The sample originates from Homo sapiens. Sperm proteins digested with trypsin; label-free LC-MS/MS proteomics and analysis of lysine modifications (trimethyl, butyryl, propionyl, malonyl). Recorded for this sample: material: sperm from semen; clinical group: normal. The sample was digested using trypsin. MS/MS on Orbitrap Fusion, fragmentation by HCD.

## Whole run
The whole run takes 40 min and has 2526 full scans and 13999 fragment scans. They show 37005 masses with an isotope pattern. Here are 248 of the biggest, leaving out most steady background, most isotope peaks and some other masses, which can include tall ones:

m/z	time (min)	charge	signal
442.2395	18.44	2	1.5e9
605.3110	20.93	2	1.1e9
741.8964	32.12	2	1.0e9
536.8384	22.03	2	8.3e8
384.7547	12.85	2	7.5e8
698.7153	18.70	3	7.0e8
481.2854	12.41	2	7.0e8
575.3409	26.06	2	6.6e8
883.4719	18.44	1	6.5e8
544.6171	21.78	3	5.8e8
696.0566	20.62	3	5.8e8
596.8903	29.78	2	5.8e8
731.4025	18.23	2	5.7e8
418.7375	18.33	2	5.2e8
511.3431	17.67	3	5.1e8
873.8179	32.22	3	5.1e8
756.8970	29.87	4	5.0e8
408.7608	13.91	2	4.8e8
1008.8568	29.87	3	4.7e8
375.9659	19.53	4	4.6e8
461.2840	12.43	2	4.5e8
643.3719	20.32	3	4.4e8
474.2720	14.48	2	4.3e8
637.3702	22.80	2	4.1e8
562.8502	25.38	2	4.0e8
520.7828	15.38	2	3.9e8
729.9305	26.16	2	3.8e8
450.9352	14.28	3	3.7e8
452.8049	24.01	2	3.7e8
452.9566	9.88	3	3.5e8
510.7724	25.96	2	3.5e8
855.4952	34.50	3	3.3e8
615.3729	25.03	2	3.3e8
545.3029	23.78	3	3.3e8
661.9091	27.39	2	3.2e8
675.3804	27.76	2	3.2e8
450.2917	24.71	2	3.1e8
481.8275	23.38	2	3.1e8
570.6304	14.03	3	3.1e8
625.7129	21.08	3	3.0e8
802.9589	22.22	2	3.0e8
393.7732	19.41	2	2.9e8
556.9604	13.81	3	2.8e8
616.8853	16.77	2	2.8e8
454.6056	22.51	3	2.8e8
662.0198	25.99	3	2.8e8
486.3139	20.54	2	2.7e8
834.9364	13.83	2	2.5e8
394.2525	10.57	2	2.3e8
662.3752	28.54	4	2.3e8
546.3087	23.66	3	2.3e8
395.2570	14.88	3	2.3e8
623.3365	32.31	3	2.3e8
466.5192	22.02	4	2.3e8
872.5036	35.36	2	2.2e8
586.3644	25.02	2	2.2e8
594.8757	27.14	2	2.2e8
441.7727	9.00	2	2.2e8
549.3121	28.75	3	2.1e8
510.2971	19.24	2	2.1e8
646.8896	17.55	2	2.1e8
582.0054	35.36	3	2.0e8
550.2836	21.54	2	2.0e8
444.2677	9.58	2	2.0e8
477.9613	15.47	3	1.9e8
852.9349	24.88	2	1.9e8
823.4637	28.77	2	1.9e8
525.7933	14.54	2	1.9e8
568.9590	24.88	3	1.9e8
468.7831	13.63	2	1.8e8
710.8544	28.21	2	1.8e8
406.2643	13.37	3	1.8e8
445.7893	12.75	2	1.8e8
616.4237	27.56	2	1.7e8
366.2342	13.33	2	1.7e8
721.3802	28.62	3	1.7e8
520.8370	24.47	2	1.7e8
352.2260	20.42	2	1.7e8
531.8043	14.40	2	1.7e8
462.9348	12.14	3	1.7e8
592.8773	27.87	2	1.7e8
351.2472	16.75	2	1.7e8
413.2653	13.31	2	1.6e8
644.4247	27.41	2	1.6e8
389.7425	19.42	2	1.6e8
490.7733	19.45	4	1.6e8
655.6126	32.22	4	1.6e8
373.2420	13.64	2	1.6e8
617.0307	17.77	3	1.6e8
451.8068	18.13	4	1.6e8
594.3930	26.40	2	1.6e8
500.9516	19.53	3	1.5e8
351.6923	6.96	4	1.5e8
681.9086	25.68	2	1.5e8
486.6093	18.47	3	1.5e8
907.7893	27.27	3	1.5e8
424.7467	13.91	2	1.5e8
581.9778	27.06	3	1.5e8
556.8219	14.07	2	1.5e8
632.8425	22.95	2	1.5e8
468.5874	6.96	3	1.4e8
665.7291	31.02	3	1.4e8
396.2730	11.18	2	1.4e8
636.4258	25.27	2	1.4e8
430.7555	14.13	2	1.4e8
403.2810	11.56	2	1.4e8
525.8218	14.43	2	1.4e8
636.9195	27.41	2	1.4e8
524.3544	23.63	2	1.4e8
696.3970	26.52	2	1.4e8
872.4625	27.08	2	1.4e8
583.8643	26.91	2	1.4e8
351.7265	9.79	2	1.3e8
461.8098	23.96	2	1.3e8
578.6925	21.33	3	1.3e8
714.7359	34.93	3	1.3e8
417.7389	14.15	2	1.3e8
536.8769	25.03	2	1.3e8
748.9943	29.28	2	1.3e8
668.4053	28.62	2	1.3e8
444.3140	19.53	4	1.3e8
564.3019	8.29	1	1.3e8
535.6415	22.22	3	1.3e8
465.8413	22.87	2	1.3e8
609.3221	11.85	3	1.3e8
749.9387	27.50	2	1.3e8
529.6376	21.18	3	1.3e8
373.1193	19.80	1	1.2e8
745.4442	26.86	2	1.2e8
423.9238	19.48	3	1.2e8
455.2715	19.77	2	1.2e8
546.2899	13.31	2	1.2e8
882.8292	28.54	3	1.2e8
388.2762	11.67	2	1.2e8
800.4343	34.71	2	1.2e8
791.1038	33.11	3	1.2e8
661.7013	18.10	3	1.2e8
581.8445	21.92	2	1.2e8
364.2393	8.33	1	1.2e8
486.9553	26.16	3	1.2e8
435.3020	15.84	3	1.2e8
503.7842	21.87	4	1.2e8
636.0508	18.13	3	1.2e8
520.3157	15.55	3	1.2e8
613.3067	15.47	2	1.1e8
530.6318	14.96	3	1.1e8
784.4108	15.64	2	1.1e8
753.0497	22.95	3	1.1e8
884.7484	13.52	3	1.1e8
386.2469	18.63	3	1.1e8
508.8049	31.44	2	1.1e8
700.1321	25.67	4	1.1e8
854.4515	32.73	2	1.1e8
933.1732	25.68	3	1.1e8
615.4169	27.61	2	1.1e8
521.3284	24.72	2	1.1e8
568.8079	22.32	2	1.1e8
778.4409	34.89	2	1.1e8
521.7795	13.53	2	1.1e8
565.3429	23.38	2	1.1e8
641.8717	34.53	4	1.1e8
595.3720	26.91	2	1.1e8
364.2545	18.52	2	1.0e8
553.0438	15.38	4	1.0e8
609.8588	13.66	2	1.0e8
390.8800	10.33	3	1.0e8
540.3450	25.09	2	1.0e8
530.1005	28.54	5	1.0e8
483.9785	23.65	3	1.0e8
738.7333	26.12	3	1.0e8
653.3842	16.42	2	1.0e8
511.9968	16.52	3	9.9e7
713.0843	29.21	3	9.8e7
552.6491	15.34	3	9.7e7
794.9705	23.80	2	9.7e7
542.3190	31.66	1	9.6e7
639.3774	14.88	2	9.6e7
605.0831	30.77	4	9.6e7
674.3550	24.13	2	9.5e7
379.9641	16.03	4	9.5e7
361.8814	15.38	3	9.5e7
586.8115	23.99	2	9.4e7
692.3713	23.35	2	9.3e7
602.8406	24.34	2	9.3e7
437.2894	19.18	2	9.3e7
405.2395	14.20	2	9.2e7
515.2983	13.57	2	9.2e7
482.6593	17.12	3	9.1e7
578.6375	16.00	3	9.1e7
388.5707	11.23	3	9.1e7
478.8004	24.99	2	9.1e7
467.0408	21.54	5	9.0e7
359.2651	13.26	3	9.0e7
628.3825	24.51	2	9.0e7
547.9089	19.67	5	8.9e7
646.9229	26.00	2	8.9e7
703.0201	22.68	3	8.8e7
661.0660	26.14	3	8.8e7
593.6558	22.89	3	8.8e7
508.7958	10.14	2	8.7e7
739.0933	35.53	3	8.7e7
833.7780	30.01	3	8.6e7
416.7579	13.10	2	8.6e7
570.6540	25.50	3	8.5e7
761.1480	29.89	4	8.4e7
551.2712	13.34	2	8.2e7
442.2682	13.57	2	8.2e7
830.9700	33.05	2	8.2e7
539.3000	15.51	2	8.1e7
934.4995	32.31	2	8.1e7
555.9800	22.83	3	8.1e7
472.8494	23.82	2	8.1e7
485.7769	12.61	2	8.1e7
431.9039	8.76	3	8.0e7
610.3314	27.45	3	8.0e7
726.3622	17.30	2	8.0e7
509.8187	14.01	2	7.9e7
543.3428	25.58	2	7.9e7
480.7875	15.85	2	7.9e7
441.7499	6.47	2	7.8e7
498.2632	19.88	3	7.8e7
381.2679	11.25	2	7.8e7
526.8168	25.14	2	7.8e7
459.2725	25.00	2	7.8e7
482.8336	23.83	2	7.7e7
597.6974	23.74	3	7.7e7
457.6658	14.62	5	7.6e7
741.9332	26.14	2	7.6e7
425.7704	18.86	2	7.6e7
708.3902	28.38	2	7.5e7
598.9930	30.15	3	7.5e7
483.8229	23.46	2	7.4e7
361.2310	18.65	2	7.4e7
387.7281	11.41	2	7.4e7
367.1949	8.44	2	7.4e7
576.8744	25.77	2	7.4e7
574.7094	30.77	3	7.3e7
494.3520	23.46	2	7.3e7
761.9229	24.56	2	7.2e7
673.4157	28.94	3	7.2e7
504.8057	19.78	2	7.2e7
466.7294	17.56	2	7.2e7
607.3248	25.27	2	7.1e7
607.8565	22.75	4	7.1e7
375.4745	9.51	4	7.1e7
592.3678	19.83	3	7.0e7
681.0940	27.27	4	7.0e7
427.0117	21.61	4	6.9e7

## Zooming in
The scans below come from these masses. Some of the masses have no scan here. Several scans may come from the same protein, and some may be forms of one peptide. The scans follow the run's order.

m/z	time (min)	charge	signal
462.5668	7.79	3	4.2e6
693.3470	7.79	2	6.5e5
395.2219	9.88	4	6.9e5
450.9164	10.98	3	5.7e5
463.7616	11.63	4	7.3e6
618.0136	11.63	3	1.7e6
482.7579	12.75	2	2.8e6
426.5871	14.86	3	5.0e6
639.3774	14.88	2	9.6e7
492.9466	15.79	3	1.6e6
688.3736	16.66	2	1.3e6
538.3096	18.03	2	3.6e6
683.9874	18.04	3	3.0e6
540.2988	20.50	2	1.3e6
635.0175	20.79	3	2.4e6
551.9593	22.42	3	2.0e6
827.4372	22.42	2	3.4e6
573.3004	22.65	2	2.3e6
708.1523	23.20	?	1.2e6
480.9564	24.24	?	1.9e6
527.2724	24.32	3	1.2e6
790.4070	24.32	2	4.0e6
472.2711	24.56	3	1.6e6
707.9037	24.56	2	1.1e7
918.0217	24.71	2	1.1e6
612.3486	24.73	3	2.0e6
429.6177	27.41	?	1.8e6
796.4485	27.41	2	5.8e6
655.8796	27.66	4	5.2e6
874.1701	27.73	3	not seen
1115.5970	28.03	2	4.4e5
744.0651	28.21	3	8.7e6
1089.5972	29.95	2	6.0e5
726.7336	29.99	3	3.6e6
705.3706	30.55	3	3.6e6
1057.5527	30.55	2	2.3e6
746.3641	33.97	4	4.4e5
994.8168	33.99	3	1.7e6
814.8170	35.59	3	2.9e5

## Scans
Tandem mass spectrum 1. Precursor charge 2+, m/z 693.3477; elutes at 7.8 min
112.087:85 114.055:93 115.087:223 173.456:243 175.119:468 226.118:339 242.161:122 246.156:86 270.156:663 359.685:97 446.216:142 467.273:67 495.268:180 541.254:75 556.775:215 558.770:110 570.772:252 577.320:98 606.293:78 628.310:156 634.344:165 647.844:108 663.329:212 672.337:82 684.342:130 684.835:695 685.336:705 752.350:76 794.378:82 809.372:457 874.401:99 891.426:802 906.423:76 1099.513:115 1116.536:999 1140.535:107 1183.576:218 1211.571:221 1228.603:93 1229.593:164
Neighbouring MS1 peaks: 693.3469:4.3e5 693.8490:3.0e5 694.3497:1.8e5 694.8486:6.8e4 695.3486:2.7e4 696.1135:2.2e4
What each peak is: 175.119 y1, 246.156 y2, 577.320 y5, 634.344 y6, 794.378 y7, 891.426 y8, 446.216 y8^2+, 1116.536 y10, 558.770 y10^2+, 114.055 b1, 270.156 b2, 495.268 b4, 752.350 b6, 809.372 b7, 906.423 b8, 1140.535 b10, 570.772 b10^2+, 1211.571 b11, 606.293 b11^2+, 874.401 y8-NH3, 1099.513 y10-NH3, 628.310 y11-NH3^2+, 242.161 a2, 467.273 a4, 1183.576 a11, 684.342 parent-H2O^2+, 684.835 parent-NH3^2+, 226.118 internal PQ, 112.087 imm R-NH3, 685.336 parent-NH3^2+ 13C
Assignment: [Acetyl]-ARPQPC[Carbamidomethyl]GPPHAR - 0.99

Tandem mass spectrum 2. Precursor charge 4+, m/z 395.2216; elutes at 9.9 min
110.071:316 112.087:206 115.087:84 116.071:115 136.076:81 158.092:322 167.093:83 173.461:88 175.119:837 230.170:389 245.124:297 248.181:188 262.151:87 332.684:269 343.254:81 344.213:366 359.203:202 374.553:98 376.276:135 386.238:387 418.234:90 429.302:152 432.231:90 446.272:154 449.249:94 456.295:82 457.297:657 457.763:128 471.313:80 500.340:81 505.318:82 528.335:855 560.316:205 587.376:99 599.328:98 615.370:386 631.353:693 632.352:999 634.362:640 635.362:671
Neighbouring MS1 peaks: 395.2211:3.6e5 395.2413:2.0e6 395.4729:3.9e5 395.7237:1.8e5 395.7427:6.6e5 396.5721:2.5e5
What each peak is: 175.119 y1, 262.151 y2, 359.203 y3, 457.763 y8^2+, 332.684 b3^2+, 432.231 b5^2+, 158.092 y1-NH3, 245.124 y2-NH3, 599.328 y5-NH3, 449.249 y8-NH3^2+, 112.087 imm R-NH3, 136.076 imm Y, 230.170 cleaved tag
Assignment: [TMT6plex]-RYDQAVTRPSR - 0.98

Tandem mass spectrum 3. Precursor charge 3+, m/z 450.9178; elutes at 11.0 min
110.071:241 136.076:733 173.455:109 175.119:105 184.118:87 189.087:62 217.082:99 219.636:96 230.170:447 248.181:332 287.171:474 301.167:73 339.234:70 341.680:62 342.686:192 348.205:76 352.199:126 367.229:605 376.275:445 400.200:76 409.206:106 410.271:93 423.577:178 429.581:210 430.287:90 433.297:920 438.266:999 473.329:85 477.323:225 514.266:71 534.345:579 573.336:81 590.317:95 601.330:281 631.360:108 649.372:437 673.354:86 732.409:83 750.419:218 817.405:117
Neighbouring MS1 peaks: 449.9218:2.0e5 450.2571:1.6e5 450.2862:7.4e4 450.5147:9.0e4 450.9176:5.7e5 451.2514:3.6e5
What each peak is: 376.275 y1, 433.297 y2, 534.345 y3, 649.372 y4, 750.419 y5, 367.229 b1, 184.118 b1^2+, 438.266 b2, 219.636 b2^2+, 601.330 b3, 301.167 b3^2+, 817.405 b5, 409.206 b5^2+, 631.360 y4-H2O, 732.409 y5-H2O, 342.686 b4-H2O^2+, 400.200 b5-H2O^2+, 339.234 a1, 410.271 a2, 573.336 a3, 189.087 internal TD-CO, 217.082 internal TD, 110.071 imm H, 136.076 imm Y, 230.170 cleaved tag
Assignment: [TMT6plex]-HAYTDTGK[TMT6plex] - 0.99

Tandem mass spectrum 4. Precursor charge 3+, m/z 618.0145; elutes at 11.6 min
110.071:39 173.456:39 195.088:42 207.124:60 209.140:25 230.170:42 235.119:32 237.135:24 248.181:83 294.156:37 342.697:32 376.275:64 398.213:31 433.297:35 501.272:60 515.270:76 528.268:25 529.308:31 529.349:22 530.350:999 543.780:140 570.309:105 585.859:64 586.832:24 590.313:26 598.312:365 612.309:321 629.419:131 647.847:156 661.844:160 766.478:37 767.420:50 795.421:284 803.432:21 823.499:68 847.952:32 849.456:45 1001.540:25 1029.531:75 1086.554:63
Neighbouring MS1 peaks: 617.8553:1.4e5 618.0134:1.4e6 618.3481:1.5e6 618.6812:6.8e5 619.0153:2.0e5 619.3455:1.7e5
What each peak is: 376.275 y1, 433.297 y2, 530.350 y3, 629.419 y4, 766.478 y5, 823.499 y6, 529.308 y8^2+, 795.421 b5, 1029.531 b7, 515.270 b7^2+, 1086.554 b8, 543.780 b8^2+, 612.309 b9^2+, 661.844 b10^2+, 570.309 b3-NH3, 767.420 a5, 1001.540 a7, 195.088 internal HG, 207.124 internal PH-CO, 209.140 internal HV-CO, 235.119 internal PH, 237.135 internal HV, 294.156 internal GHV, 528.268 internal PHGHV, 110.071 imm H, 230.170 cleaved tag
Assignment: [TMT6plex]-QTQPQ[Ammonia-loss]PHGHVPGK[TMT6plex] - 0.30; alternatively [TMT6plex]-QTQ[Ammonia-loss]PQPHGHVPGK[TMT6plex] - 0.20; alternatively [TMT6plex]-Q[Ammonia-loss]TQPQPHGHVPGK[TMT6plex] - 0.20; alternatively something unlisted - 0.30

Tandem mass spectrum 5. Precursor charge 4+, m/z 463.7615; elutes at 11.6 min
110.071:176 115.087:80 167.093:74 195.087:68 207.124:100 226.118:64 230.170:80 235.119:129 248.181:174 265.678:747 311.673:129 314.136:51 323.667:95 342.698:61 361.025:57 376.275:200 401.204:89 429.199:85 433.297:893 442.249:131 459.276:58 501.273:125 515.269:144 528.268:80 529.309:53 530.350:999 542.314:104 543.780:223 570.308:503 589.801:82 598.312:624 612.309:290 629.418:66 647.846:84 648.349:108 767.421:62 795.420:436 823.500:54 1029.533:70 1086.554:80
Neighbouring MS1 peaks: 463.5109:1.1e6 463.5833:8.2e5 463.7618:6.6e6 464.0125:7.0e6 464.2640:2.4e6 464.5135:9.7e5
What each peak is: 376.275 y1, 433.297 y2, 530.350 y3, 265.678 y3^2+, 629.418 y4, 823.500 y6, 529.309 y8^2+, 459.276 b2, 570.308 b3, 795.420 b5, 1029.533 b7, 515.269 b7^2+, 1086.554 b8, 543.780 b8^2+, 612.309 b9^2+, 442.249 b2-NH3, 542.314 a3, 767.421 a5, 167.093 internal HG-CO, 195.087 internal HG, 207.124 internal PH-CO, 226.118 internal PQ, 235.119 internal PH, 429.199 internal PHGH, 528.268 internal PHGHV, 110.071 imm H, 230.170 cleaved tag
Assignment: [TMT6plex]-QTQ[Ammonia-loss]PQPHGHVPGK[TMT6plex] - 0.45; alternatively [TMT6plex]-QTQPQ[Ammonia-loss]PHGHVPGK[TMT6plex] - 0.15; alternatively [TMT6plex]-Q[Ammonia-loss]TQPQPHGHVPGK[TMT6plex] - 0.15; alternatively something unlisted - 0.25

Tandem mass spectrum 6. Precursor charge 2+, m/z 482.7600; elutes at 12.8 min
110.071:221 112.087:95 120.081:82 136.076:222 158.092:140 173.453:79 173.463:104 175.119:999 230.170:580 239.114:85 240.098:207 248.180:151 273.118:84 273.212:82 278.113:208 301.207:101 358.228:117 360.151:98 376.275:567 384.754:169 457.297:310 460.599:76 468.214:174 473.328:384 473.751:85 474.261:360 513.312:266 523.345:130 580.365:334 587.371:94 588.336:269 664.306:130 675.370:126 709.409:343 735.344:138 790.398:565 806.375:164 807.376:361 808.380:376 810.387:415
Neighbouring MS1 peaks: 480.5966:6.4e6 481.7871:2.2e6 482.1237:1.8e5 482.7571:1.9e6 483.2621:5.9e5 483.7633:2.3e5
What each peak is: 175.119 y1, 664.306 y6, 301.207 b1, 358.228 b2, 457.297 b3, 588.336 b4, 675.370 b5, 790.398 b6, 158.092 y1-NH3, 273.118 y2-NH3, 360.151 y3-NH3, 273.212 a1, 473.751 parent-H2O^2+, 112.087 imm R-NH3, 230.170 cleaved tag
Assignment: [TMT6plex]-AGVMSDR - 0.99

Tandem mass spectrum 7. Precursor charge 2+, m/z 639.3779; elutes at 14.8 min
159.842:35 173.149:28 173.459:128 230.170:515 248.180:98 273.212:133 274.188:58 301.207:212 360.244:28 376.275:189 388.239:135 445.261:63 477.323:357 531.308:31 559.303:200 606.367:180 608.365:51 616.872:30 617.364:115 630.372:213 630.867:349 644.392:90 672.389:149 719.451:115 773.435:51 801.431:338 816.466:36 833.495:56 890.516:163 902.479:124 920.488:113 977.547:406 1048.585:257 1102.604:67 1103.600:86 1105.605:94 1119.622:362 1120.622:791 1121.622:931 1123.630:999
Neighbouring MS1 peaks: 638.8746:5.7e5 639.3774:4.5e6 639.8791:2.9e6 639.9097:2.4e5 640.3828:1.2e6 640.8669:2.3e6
What each peak is: 376.275 y1, 477.323 y2, 606.367 y3, 719.451 y4, 833.495 y5, 890.516 y6, 977.547 y7, 301.207 b1, 388.239 b2, 445.261 b3, 559.303 b4, 672.389 b5, 801.431 b6, 902.479 b7, 816.466 y5-NH3, 273.212 a1, 360.244 a2, 531.308 a4, 644.392 a5, 773.435 a6, 630.372 parent-H2O^2+, 630.867 parent-NH3^2+, 230.170 cleaved tag
Assignment: [TMT6plex]-ASGNLETK[TMT6plex] - 0.99

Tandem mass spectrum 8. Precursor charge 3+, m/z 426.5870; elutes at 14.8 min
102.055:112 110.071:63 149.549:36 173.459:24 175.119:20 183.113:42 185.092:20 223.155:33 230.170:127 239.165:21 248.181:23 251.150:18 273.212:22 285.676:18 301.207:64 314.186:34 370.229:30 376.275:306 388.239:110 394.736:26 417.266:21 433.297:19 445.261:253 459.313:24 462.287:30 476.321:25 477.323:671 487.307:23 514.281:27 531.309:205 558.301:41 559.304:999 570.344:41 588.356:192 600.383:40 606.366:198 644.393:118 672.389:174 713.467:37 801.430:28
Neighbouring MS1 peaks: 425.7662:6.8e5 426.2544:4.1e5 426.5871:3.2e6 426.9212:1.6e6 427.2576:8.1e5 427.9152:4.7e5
Same neutral mass as scan 7, in a different charge state and at about the same time. The peaks in common include scan 7's b2, b3, b4, b5, b6, y1, y2 and y3.
What each peak is: 376.275 y1, 477.323 y2, 239.165 y2^2+, 606.366 y3, 301.207 b1, 388.239 b2, 445.261 b3, 559.304 b4, 672.389 b5, 801.430 b6, 459.313 y2-H2O, 588.356 y3-H2O, 370.229 b2-H2O, 273.212 a1, 417.266 a3, 531.309 a4, 644.393 a5, 102.055 imm E, 230.170 cleaved tag
Assignment: [TMT6plex]-ASGNLETK[TMT6plex] - 0.99

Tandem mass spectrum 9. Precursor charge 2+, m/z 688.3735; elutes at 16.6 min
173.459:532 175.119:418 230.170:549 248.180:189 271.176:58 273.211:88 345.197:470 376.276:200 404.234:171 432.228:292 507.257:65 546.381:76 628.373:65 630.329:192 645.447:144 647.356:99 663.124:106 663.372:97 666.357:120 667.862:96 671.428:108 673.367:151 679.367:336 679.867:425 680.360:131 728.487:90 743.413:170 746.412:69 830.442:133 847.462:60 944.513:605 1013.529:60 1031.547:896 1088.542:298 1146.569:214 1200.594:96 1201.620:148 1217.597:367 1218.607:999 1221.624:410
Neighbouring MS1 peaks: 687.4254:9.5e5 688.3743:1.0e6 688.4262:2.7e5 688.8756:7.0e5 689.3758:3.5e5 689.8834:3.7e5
What each peak is: 175.119 y1, 746.412 y7, 847.462 y8, 944.513 y9, 1031.547 y10, 345.197 b1, 432.228 b2, 630.329 b4, 743.413 b5, 830.442 b6, 1088.542 b9, 1201.620 b10, 271.176 y2-NH3, 404.234 a2, 679.367 parent-H2O^2+, 230.170 cleaved tag, 679.867 parent-H2O^2+ 13C
Assignment: [TMT6plex]-DSPTLSNSGIR - 0.99

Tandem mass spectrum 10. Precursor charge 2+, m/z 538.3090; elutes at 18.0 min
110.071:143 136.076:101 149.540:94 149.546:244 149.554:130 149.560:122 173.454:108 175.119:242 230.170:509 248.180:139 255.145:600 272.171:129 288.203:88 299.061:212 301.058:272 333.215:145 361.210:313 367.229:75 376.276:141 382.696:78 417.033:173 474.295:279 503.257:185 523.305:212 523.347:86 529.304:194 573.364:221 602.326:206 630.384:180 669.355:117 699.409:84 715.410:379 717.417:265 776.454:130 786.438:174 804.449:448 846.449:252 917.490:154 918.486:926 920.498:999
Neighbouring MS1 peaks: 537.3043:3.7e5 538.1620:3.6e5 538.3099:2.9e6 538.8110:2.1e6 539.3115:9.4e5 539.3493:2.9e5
What each peak is: 175.119 y1, 272.171 y2, 503.257 y5, 602.326 y6, 715.410 y7, 361.210 b1, 474.295 b2, 573.364 b3, 630.384 b4, 717.417 b5, 804.449 b6, 255.145 y2-NH3, 699.409 b5-H2O, 786.438 b6-H2O, 333.215 a1, 776.454 a6, 529.304 parent-H2O^2+, 230.170 cleaved tag
Assignment: [TMT6plex]-MLVGSSPR - 0.99

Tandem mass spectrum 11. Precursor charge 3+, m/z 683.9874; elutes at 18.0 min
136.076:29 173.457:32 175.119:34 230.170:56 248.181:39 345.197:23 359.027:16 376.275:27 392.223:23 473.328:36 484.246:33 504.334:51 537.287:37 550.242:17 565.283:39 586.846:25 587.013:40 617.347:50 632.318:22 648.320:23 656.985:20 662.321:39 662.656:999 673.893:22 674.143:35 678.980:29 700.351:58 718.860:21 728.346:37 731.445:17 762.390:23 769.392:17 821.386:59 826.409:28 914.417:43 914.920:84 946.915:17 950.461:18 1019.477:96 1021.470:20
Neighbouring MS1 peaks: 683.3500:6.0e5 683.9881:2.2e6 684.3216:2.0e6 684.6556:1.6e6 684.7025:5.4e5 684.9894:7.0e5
What each peak is: 175.119 y1, 550.242 y4, 762.390 y6, 1019.477 y8, 345.197 b1, 565.283 b3, 728.346 b4, 537.287 a3, 700.351 a4, 662.656 parent-CH4SO^3+, 136.076 imm Y, 230.170 cleaved tag
Assignment: [TMT6plex]-DGYYM[Oxidation]RPC[Carbamidomethyl]VLTNC[Carbamidomethyl]R - 0.90

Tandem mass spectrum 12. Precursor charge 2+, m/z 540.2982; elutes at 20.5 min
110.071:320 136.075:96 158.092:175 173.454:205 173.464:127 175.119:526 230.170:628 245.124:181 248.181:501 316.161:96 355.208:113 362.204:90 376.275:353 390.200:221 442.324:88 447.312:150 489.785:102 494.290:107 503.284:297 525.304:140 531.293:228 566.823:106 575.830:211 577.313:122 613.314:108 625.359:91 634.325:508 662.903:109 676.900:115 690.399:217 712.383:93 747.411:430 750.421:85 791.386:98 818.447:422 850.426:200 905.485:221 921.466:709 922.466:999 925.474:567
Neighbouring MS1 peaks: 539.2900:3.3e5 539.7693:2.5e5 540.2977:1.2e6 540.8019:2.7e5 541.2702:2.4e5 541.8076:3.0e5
What each peak is: 175.119 y1, 577.313 y5, 690.399 y6, 390.200 b1, 503.284 b2, 634.325 b3, 747.411 b4, 818.447 b5, 905.485 b6, 158.092 y1-NH3, 245.124 y2-NH3, 316.161 y3-NH3, 362.204 a1, 531.293 parent-H2O^2+, 230.170 cleaved tag
Assignment: [TMT6plex]-C[Carbamidomethyl]IMLASR - 0.50; alternatively [TMT6plex]-C[Carbamidomethyl]LMLASR - 0.50

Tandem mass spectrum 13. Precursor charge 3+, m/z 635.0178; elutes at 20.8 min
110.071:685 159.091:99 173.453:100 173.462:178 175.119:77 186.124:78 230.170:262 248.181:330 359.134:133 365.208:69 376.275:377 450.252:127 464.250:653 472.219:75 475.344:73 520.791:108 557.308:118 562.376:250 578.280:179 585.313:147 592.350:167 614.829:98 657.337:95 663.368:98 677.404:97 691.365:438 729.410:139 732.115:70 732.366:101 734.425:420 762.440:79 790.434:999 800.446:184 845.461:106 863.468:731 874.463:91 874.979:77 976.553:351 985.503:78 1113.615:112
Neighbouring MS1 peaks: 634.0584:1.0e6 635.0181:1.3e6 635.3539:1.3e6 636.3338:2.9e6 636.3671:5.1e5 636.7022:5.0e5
What each peak is: 376.275 y1, 475.344 y2, 562.376 y3, 677.404 y4, 734.425 y5, 863.468 y6, 976.553 y7, 1113.615 y8, 557.308 y8^2+, 578.280 b3, 691.365 b4, 790.434 b5, 464.250 b6^2+, 520.791 b7^2+, 585.313 b8^2+, 845.461 y6-H2O, 663.368 a4, 762.440 a5, 110.071 imm H, 230.170 cleaved tag
Assignment: [TMT6plex]-STC[Carbamidomethyl]LVHIEGDSVK[TMT6plex] - 0.99

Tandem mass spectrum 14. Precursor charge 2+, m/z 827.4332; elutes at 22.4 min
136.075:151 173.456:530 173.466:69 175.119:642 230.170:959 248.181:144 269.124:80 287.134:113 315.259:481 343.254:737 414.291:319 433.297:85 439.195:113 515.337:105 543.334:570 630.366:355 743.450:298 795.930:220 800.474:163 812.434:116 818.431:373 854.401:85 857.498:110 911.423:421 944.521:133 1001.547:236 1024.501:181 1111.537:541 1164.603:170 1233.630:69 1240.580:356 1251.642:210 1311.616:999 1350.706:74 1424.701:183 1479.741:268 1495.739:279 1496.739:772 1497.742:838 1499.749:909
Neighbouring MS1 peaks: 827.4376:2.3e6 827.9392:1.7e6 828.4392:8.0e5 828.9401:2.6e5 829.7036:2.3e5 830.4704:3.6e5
What each peak is: 175.119 y1, 854.401 y8, 911.423 y9, 1024.501 y10, 1111.537 y11, 1240.580 y12, 1311.616 y13, 343.254 b1, 414.291 b2, 543.334 b3, 630.366 b4, 743.450 b5, 800.474 b6, 857.498 b7, 944.521 b8, 1001.547 b9, 1164.603 b10, 1251.642 b11, 1350.706 b12, 1479.741 b13, 287.134 y2-NH3, 1233.630 b11-H2O, 315.259 a1, 515.337 a3, 818.431 parent-H2O^2+, 136.075 imm Y, 230.170 cleaved tag
Assignment: [TMT6plex]-IAESLGGSGYSVER - 0.99

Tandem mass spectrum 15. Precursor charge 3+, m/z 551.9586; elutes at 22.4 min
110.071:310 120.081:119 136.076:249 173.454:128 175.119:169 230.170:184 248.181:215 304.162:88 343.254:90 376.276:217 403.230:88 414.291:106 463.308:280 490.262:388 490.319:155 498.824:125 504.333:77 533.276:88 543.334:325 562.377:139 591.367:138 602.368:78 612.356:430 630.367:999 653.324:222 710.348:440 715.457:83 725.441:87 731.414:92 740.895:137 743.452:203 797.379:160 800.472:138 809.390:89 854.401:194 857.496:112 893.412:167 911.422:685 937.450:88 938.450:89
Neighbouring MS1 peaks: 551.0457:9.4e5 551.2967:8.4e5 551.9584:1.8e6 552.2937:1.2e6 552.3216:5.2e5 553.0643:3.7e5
The same neutral mass as scan 14, at another charge and at about the same time. The peaks in common include that scan's b3, b4, b5, b6, b7, y1, y8 and y9.
What each peak is: 175.119 y1, 304.162 y2, 403.230 y3, 490.262 y4, 653.324 y5, 710.348 y6, 797.379 y7, 854.401 y8, 911.422 y9, 343.254 b1, 414.291 b2, 543.334 b3, 630.367 b4, 743.452 b5, 800.472 b6, 857.496 b7, 893.412 y9-H2O, 612.356 b4-H2O, 725.441 b5-H2O, 602.368 a4, 715.457 a5, 136.076 imm Y, 230.170 cleaved tag
Assignment: [TMT6plex]-IAESLGGSGYSVER - 0.99

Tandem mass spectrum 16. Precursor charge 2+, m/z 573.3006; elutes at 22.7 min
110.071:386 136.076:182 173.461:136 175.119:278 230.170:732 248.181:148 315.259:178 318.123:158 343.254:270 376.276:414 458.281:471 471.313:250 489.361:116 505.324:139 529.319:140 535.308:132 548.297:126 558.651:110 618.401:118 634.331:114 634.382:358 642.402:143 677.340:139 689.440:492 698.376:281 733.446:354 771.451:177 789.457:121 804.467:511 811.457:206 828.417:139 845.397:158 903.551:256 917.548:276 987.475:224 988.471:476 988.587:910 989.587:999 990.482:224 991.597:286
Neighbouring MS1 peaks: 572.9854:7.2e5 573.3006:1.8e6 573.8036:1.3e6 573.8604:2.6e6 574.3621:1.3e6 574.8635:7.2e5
What each peak is: 175.119 y1, 845.397 y6, 535.308 b3, 698.376 b4, 811.457 b5, 318.123 y2-NH3, 136.076 imm Y, 230.170 cleaved tag
Assignment: [TMT6plex]-AFSYIC[Carbamidomethyl]R - 0.90

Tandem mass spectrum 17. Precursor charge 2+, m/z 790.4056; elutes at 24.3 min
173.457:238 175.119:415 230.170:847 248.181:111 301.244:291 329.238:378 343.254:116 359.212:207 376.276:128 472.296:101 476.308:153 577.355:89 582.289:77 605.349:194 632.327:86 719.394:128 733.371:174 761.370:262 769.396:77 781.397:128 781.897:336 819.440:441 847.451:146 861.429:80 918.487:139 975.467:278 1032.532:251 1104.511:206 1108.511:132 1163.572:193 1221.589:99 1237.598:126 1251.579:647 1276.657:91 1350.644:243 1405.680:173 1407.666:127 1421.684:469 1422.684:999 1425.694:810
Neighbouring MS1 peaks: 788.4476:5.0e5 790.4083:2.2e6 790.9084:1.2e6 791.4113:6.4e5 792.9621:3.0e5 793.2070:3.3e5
What each peak is: 175.119 y1, 733.371 y6, 861.429 y7, 975.467 y8, 1104.511 y9, 1251.579 y10, 329.238 b1, 476.308 b2, 605.349 b3, 719.394 b4, 847.451 b5, 918.487 b6, 1032.532 b7, 1163.572 b8, 1276.657 b9, 301.244 a1, 577.355 a3, 781.397 parent-H2O^2+, 781.897 parent-NH3^2+, 230.170 cleaved tag
Assignment: [TMT6plex]-VFENQANMLER - 0.99

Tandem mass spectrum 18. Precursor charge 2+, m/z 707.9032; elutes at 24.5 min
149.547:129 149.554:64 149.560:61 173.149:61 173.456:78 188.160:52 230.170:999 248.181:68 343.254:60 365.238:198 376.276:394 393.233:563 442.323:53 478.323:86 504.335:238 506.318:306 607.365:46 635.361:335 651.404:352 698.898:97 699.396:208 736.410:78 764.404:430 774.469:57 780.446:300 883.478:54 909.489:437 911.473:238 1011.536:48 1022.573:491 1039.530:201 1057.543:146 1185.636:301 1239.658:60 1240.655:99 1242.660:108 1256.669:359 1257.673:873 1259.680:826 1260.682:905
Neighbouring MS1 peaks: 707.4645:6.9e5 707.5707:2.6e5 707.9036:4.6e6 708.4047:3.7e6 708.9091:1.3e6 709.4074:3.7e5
What each peak is: 376.276 y1, 504.335 y2, 651.404 y3, 780.446 y4, 909.489 y5, 1022.573 y6, 393.233 b1, 506.318 b2, 635.361 b3, 764.404 b4, 911.473 b5, 1039.530 b6, 365.238 a1, 478.323 a2, 607.365 a3, 736.410 a4, 883.478 a5, 1011.536 a6, 698.898 parent-H2O^2+, 699.396 parent-NH3^2+, 230.170 cleaved tag
Assignment: [TMT6plex]-YIEEFQK[TMT6plex] - 0.99

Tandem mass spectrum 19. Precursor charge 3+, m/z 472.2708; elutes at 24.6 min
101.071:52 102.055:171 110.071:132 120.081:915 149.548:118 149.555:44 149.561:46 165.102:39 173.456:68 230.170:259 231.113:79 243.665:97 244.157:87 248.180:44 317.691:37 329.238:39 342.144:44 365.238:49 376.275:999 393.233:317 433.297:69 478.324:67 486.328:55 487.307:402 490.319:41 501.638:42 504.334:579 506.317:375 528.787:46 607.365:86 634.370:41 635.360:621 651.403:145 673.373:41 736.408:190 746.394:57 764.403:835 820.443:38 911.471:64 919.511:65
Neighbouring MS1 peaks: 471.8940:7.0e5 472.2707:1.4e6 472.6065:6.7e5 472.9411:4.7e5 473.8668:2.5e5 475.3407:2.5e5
The same neutral mass as scan 18, in a different charge state and at about the same time. Shared peaks include scan 18's b1, b2, b3, b4, b5, y1, y2 and y3.
What each peak is: 376.275 y1, 504.334 y2, 651.403 y3, 393.233 b1, 506.317 b2, 635.360 b3, 764.403 b4, 911.471 b5, 487.307 y2-NH3, 244.157 y2-NH3^2+, 634.370 y3-NH3, 317.691 y3-NH3^2+, 746.394 b4-H2O, 365.238 a1, 478.324 a2, 607.365 a3, 736.408 a4, 101.071 imm Q, 102.055 imm E, 120.081 imm F, 230.170 cleaved tag
Assignment: [TMT6plex]-YIEEFQK[TMT6plex] - 0.99

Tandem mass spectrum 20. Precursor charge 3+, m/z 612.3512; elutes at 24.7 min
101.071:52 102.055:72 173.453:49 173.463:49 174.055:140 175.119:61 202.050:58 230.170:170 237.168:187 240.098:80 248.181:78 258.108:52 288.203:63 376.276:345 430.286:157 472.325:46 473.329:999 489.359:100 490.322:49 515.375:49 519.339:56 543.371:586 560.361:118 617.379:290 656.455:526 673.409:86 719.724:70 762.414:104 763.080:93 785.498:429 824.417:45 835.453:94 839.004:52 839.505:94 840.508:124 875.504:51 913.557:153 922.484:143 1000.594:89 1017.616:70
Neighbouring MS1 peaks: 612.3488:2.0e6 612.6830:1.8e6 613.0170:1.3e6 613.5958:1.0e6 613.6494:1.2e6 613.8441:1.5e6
What each peak is: 376.276 y1, 473.329 y2, 237.168 y2^2+, 560.361 y3, 617.379 y4, 835.453 y5, 922.484 y6, 430.286 b2, 543.371 b3, 656.455 b4, 785.498 b5, 913.557 b6, 1000.594 b7, 515.375 a3, 240.098 internal EQ-H2O, 258.108 internal EQ, 101.071 imm Q, 102.055 imm E, 230.170 cleaved tag
Assignment: [TMT6plex]-TVIIEQSW[Dioxidation]GSPK[TMT6plex] - 0.90

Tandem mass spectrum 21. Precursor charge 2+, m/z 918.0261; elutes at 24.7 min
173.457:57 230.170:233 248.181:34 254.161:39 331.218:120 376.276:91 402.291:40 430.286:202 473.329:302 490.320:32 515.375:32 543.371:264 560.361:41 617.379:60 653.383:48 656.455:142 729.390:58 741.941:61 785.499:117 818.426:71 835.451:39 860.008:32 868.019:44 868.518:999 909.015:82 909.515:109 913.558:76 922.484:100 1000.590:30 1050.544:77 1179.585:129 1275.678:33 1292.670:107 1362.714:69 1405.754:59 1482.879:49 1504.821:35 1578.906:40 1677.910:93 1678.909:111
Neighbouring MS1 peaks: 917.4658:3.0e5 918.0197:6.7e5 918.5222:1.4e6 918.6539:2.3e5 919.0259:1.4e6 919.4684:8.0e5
Same neutral mass as scan 20, at another charge and at about the same time. Shared peaks include scan 20's b6, b7, y1, y2, y3, y4, y5 and y6.
What each peak is: 376.276 y1, 473.329 y2, 560.361 y3, 617.379 y4, 835.451 y5, 922.484 y6, 1050.544 y7, 1179.585 y8, 1292.670 y9, 1405.754 y10, 1504.821 y11, 331.218 b1, 430.286 b2, 543.371 b3, 656.455 b4, 785.499 b5, 913.558 b6, 1000.590 b7, 1275.678 b9, 1362.714 b10, 818.426 y5-NH3, 402.291 a2, 515.375 a3, 909.015 parent-H2O^2+, 909.515 parent-NH3^2+, 230.170 cleaved tag
Assignment: [TMT6plex]-TVIIEQSW[Dioxidation]GSPK[TMT6plex] - 0.90

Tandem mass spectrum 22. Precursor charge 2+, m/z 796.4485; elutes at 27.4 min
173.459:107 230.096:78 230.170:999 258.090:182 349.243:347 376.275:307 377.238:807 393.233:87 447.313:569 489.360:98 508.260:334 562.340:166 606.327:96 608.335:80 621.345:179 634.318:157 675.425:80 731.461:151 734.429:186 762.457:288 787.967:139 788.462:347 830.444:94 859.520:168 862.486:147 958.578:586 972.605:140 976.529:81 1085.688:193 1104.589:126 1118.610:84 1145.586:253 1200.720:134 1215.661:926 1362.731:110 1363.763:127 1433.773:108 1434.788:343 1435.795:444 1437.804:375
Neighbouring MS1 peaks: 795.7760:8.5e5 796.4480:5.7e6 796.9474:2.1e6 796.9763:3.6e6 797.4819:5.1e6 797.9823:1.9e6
What each peak is: 376.275 y1, 447.313 y2, 562.340 y3, 675.425 y4, 762.457 y5, 958.578 y7, 1118.610 y8, 1215.661 y9, 608.335 y9^2+, 377.238 b1, 634.318 b3, 830.444 b5, 1145.586 b8, 349.243 a1, 606.327 a3, 230.096 internal PC[Carbamidomethyl]-CO, 258.090 internal PC[Carbamidomethyl], 230.170 cleaved tag
Assignment: [TMT6plex]-FPC[Carbamidomethyl]PVSLDAK[TMT6plex] - 0.99

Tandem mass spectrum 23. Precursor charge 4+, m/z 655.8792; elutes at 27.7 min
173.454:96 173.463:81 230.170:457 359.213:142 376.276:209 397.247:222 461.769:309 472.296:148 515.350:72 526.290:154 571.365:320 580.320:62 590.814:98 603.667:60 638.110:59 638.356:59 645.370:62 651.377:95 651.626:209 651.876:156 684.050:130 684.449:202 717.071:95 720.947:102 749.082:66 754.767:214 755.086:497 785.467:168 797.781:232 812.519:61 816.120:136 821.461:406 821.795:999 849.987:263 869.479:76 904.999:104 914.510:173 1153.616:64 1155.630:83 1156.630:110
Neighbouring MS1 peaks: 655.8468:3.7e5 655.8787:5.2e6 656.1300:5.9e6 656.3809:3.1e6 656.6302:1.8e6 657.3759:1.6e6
What each peak is: 376.276 y1, 397.247 y4^2+, 461.769 y5^2+, 526.290 y6^2+, 590.814 y7^2+, 869.479 y10^2+, 904.999 y11^2+, 603.667 y11^3+, 684.050 y13^3+, 717.071 y14^3+, 754.767 y15^3+, 359.213 b1, 472.296 b2, 571.365 b3, 684.449 b4, 720.947 b9^2+, 785.467 b10^2+, 849.987 b11^2+, 914.510 b12^2+, 749.082 b15^3+, 515.350 y2-NH3, 651.377 parent-H2O^4+, 651.626 parent-NH3^4+, 230.170 cleaved tag, 651.876 parent-NH3^4+ 13C
Assignment: [TMT6plex]-ELVLQAAK[TMT6plex]EEEENFRK[TMT6plex] - 0.99

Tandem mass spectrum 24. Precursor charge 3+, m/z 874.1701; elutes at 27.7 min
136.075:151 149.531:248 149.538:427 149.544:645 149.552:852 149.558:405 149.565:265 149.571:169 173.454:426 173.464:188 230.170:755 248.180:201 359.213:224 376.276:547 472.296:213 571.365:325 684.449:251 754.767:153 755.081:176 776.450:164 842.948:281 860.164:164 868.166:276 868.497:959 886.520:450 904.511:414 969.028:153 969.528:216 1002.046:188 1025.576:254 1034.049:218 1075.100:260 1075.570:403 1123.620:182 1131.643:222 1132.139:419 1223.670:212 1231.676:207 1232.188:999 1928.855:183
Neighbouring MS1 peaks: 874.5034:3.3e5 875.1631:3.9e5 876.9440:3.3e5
The same neutral mass as scan 23, at another charge and at about the same time. The peaks in common include scan 23's b1, b2, b3, b4, y1 and y15^3+.
What each peak is: 376.276 y1, 969.028 y12^2+, 1025.576 y13^2+, 1075.100 y14^2+, 1131.643 y15^2+, 754.767 y15^3+, 359.213 b1, 472.296 b2, 571.365 b3, 684.449 b4, 868.166 parent-H2O^3+, 868.497 parent-NH3^3+, 230.170 cleaved tag, 969.528 y12^2+ 13C, 1132.139 y15^2+ 13C
Assignment: [TMT6plex]-ELVLQAAK[TMT6plex]EEEENFRK[TMT6plex] - 0.90

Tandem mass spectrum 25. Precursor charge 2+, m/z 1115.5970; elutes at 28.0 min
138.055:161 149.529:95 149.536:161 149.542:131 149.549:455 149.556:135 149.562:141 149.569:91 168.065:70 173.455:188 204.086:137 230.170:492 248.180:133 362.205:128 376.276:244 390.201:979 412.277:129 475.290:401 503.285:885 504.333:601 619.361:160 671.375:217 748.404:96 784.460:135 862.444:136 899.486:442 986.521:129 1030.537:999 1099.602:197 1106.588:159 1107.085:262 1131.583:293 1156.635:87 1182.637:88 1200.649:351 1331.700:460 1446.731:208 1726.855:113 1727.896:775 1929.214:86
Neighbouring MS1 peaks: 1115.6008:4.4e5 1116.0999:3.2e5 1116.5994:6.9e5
What each peak is: 376.276 y1, 504.333 y2, 619.361 y3, 748.404 y4, 862.444 y5, 1030.537 y7, 1131.583 y8, 1331.700 y10, 1446.731 y11, 1727.896 y14, 390.201 b1, 503.285 b2, 671.375 b4, 784.460 b5, 899.486 b6, 986.521 b7, 1099.602 b8, 1200.649 b9, 1726.855 b14, 1182.637 b9-H2O, 362.205 a1, 475.290 a2, 1106.588 parent-H2O^2+, 1107.085 parent-NH3^2+, 230.170 cleaved tag
Assignment: [TMT6plex]-C[Carbamidomethyl]IPALDSLTPANEDQK[TMT6plex] - 0.99

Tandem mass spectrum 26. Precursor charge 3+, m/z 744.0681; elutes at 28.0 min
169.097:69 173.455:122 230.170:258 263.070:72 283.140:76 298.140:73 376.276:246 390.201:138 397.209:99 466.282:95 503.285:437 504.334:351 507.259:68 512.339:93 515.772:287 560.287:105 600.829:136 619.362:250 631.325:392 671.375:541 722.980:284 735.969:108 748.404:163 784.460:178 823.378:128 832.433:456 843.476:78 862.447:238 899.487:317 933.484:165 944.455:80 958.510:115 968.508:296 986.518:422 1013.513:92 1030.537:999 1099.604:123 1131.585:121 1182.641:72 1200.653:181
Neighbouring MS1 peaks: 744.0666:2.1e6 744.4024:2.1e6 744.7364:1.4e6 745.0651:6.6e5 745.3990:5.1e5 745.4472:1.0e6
Same neutral mass as scan 25, in a different charge state and at about the same time. Recurring here: scan 25's b9, y1, y2, y3, y4, y5, y7 and y8.
What each peak is: 376.276 y1, 504.334 y2, 619.362 y3, 748.404 y4, 862.447 y5, 933.484 y6, 1030.537 y7, 515.772 y7^2+, 1131.585 y8, 390.201 b1, 503.285 b2, 671.375 b4, 784.460 b5, 899.487 b6, 986.518 b7, 1099.604 b8, 1200.653 b9, 1013.513 y7-NH3, 507.259 y7-NH3^2+, 968.508 b7-H2O, 1182.641 b9-H2O, 169.097 internal PA, 283.140 internal PAN, 397.209 internal PALD, 230.170 cleaved tag
Assignment: [TMT6plex]-C[Carbamidomethyl]IPALDSLTPANEDQK[TMT6plex] - 0.99

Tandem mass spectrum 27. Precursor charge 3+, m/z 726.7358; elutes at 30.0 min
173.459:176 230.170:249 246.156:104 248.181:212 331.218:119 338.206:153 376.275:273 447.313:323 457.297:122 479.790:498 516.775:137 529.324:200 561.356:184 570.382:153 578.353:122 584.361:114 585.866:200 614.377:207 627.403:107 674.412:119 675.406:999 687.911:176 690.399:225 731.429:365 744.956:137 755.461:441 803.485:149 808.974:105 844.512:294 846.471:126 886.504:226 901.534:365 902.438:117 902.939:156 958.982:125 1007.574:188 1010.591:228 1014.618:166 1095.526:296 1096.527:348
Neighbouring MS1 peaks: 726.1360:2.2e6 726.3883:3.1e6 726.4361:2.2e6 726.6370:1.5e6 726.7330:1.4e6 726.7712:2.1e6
What each peak is: 376.275 y1, 447.313 y2, 578.353 y3, 675.406 y4, 338.206 y4^2+, 846.471 y6, 331.218 b1, 584.361 b4, 731.429 b5, 844.512 b6, 901.534 b7, 1014.618 b8, 230.170 cleaved tag
Assignment: [TMT6plex]-TPVGFIGLGNM[Oxidation]GNPMAK[TMT6plex] - 0.99

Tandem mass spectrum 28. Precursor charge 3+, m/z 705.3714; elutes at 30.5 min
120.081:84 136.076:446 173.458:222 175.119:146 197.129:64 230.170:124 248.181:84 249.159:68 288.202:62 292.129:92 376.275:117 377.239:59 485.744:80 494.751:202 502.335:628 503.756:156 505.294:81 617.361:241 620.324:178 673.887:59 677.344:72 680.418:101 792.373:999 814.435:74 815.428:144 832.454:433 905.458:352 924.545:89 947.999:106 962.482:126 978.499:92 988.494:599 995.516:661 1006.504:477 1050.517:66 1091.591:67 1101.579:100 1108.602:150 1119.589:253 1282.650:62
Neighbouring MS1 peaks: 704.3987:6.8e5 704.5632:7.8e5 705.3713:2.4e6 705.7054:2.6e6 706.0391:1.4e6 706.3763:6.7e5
What each peak is: 175.119 y1, 288.202 y2, 502.335 y4, 617.361 y5, 832.454 y7, 995.516 y8, 1108.602 y9, 377.239 b1, 505.294 b2, 620.324 b3, 677.344 b4, 792.373 b5, 905.458 b6, 1006.504 b7, 1119.589 b8, 1282.650 b9, 814.435 y7-H2O, 815.428 y7-NH3, 988.494 b7-H2O, 1101.579 b8-H2O, 1091.591 a8, 292.129 internal YQ, 120.081 imm F, 136.076 imm Y, 230.170 cleaved tag
Assignment: [TMT6plex]-FQDGDLTLYQSN[Deamidated]TILR - 0.99

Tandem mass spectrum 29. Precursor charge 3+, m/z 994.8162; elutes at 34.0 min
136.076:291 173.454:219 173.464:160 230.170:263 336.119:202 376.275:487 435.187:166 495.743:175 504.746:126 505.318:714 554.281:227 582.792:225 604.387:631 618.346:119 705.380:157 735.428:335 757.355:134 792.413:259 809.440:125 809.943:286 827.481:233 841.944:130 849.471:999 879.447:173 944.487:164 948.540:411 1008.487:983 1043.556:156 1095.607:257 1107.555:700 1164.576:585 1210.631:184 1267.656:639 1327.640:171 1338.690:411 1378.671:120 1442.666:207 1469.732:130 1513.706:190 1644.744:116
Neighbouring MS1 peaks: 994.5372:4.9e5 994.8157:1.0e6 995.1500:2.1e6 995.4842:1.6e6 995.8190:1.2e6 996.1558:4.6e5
What each peak is: 376.275 y1, 505.318 y2, 604.387 y3, 735.428 y4, 849.471 y5, 948.540 y6, 1095.607 y7, 1210.631 y8, 1267.656 y9, 1338.690 y10, 1469.732 y11, 618.346 b3, 705.380 b4, 792.413 b5, 879.447 b6, 1008.487 b7, 1107.555 b8, 1164.576 b9, 1327.640 b10, 1442.666 b11, 1513.706 b12, 1644.744 b13, 944.487 b7-CH4SO, 1043.556 b8-CH4SO, 1378.671 b11-CH4SO, 336.119 internal GYD, 435.187 internal VGYD, 136.076 imm Y, 230.170 cleaved tag
Assignment: [TMT6plex]-IM[Oxidation]QSSSEVGYDAMAGDFVNMVEK[TMT6plex] - 0.99

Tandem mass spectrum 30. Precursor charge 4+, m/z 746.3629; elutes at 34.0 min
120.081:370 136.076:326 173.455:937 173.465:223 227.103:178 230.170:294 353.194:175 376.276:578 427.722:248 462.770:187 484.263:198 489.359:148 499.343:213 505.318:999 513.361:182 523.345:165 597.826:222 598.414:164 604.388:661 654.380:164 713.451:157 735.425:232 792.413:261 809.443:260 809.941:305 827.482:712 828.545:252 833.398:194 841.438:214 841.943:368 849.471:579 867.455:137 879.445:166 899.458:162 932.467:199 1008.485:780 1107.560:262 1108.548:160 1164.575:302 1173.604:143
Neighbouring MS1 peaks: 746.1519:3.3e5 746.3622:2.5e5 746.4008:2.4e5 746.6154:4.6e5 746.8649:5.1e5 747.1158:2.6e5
Same neutral mass as scan 29, at another charge and at about the same time. Recurring here: that scan's b7, b8, b9, y1, y2, y3, y4 and y5.
What each peak is: 376.276 y1, 505.318 y2, 604.388 y3, 735.425 y4, 849.471 y5, 792.413 b5, 879.445 b6, 1008.485 b7, 1107.560 b8, 1164.575 b9, 120.081 imm F, 136.076 imm Y, 230.170 cleaved tag
Assignment: [TMT6plex]-IM[Oxidation]QSSSEVGYDAMAGDFVNMVEK[TMT6plex] - 0.90

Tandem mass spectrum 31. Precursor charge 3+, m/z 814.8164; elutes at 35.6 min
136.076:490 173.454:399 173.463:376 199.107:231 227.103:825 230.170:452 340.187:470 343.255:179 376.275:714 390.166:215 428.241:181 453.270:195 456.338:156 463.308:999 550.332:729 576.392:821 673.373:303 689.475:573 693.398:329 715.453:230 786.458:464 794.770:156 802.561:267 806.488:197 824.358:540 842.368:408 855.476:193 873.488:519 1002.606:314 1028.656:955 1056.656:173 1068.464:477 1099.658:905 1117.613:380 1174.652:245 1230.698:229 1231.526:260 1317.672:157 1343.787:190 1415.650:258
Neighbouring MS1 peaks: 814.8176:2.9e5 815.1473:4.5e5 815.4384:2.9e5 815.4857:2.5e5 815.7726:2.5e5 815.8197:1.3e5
What each peak is: 376.275 y1, 463.308 y2, 693.398 y4, 806.488 y5, 1002.606 y7, 1099.658 y8, 550.332 y8^2+, 673.373 b4, 786.458 b5, 873.488 b6, 1117.613 b8, 1230.698 b9, 1343.787 b10, 855.476 b6-H2O, 230.170 cleaved tag
Assignment: [TMT6plex]-NETVISPFILPPVLTESK[TMT6plex] - 0.99

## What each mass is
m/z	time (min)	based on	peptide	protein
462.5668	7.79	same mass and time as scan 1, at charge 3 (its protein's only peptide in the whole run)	[Acetyl]-ARPQPC[Carbamidomethyl]GPPHAR	PPIL6 (rests on one peptide)
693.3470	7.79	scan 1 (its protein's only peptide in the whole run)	[Acetyl]-ARPQPC[Carbamidomethyl]GPPHAR	PPIL6 (rests on one peptide)
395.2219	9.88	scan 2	[TMT6plex]-RYDQAVTRPSR	IQCN
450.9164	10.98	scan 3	[TMT6plex]-HAYTDTGK[TMT6plex]	VDAC3
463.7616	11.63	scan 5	[TMT6plex]-QTQ[Ammonia-loss]PQPHGHVPGK[TMT6plex] (only a guess)	IQCN, if the peptide is right
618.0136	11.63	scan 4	[TMT6plex]-QTQPQ[Ammonia-loss]PHGHVPGK[TMT6plex] (only a guess)	IQCN, if the peptide is right
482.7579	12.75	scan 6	[TMT6plex]-AGVMSDR	IQCN
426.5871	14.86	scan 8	[TMT6plex]-ASGNLETK[TMT6plex]	VDAC3
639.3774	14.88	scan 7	[TMT6plex]-ASGNLETK[TMT6plex]	VDAC3
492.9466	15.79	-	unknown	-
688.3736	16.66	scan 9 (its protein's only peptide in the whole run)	[TMT6plex]-DSPTLSNSGIR	ATP13A1 (rests on one peptide)
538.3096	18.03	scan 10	[TMT6plex]-MLVGSSPR	IQCN
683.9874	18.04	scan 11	[TMT6plex]-DGYYM[Oxidation]RPC[Carbamidomethyl]VLTNC[Carbamidomethyl]R	ALDH9A1
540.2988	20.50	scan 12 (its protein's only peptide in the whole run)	[TMT6plex]-C[Carbamidomethyl]IMLASR (I or L uncertain)	WDR7 (or a close relative) (rests on one peptide)
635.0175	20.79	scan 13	[TMT6plex]-STC[Carbamidomethyl]LVHIEGDSVK[TMT6plex]	IQCN
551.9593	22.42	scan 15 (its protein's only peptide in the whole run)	[TMT6plex]-IAESLGGSGYSVER	EFR3A (rests on one peptide)
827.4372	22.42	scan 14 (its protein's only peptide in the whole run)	[TMT6plex]-IAESLGGSGYSVER	EFR3A (rests on one peptide)
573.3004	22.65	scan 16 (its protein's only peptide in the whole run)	[TMT6plex]-AFSYIC[Carbamidomethyl]R	NUMB (or a close relative) (rests on one peptide)
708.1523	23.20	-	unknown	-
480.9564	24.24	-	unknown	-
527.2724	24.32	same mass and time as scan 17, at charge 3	[TMT6plex]-VFENQANMLER	CCDC7
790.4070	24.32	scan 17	[TMT6plex]-VFENQANMLER	CCDC7
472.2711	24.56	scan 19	[TMT6plex]-YIEEFQK[TMT6plex]	MNS1
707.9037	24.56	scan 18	[TMT6plex]-YIEEFQK[TMT6plex]	MNS1
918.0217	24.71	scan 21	[TMT6plex]-TVIIEQSW[Dioxidation]GSPK[TMT6plex]	HSPD1
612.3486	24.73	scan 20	[TMT6plex]-TVIIEQSW[Dioxidation]GSPK[TMT6plex]	HSPD1
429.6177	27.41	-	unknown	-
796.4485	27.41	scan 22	[TMT6plex]-FPC[Carbamidomethyl]PVSLDAK[TMT6plex]	IQCN
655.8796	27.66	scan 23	[TMT6plex]-ELVLQAAK[TMT6plex]EEEENFRK[TMT6plex]	MNS1
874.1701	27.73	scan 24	[TMT6plex]-ELVLQAAK[TMT6plex]EEEENFRK[TMT6plex]	MNS1
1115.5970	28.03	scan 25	[TMT6plex]-C[Carbamidomethyl]IPALDSLTPANEDQK[TMT6plex]	HSPD1
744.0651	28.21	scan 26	[TMT6plex]-C[Carbamidomethyl]IPALDSLTPANEDQK[TMT6plex]	HSPD1
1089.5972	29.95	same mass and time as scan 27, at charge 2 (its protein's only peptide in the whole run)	[TMT6plex]-TPVGFIGLGNM[Oxidation]GNPMAK[TMT6plex]	HIBADH (rests on one peptide)
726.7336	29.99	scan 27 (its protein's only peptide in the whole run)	[TMT6plex]-TPVGFIGLGNM[Oxidation]GNPMAK[TMT6plex]	HIBADH (rests on one peptide)
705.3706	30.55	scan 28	[TMT6plex]-FQDGDLTLYQSN[Deamidated]TILR	GSTP1
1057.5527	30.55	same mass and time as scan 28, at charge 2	[TMT6plex]-FQDGDLTLYQSN[Deamidated]TILR	GSTP1
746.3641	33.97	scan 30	[TMT6plex]-IM[Oxidation]QSSSEVGYDAMAGDFVNMVEK[TMT6plex]	HSPD1
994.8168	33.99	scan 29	[TMT6plex]-IM[Oxidation]QSSSEVGYDAMAGDFVNMVEK[TMT6plex]	HSPD1
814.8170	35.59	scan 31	[TMT6plex]-NETVISPFILPPVLTESK[TMT6plex]	CCDC7

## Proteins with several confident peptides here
- Scans 2, 6, 10, 13 and 22: 5 peptides of IQ domain-containing protein N (IQCN, Q9H0B3). These scans cover residues 247-256, 268-280, 301-311, 1011-1017 and 1060-1067 of its 1180 residues. Scans 4 and 5 may belong here too.
- Scans 3, 7 and 8: 2 peptides of Non-selective voltage-gated ion channel VDAC3 (VDAC3, Q9Y277). These scans cover residues 46-61 of its 283 residues.
- Scans 17 and 31: 2 peptides of Coiled-coil domain-containing protein 7 (CCDC7, Q96M83). These scans cover residues 281-291 and 558-575 of its 1385 residues.
- Scans 18, 19, 23 and 24: 2 peptides of Meiosis-specific nuclear structural protein 1 (MNS1, Q8NEH6). These scans cover residues 244-250 and 362-377 of its 495 residues.
- Scans 20, 21, 25, 26, 29 and 30: 3 peptides of 60 kDa heat shock protein, mitochondrial (HSPD1, P10809). These scans cover residues 61-72, 447-462 and 494-516 of its 573 residues.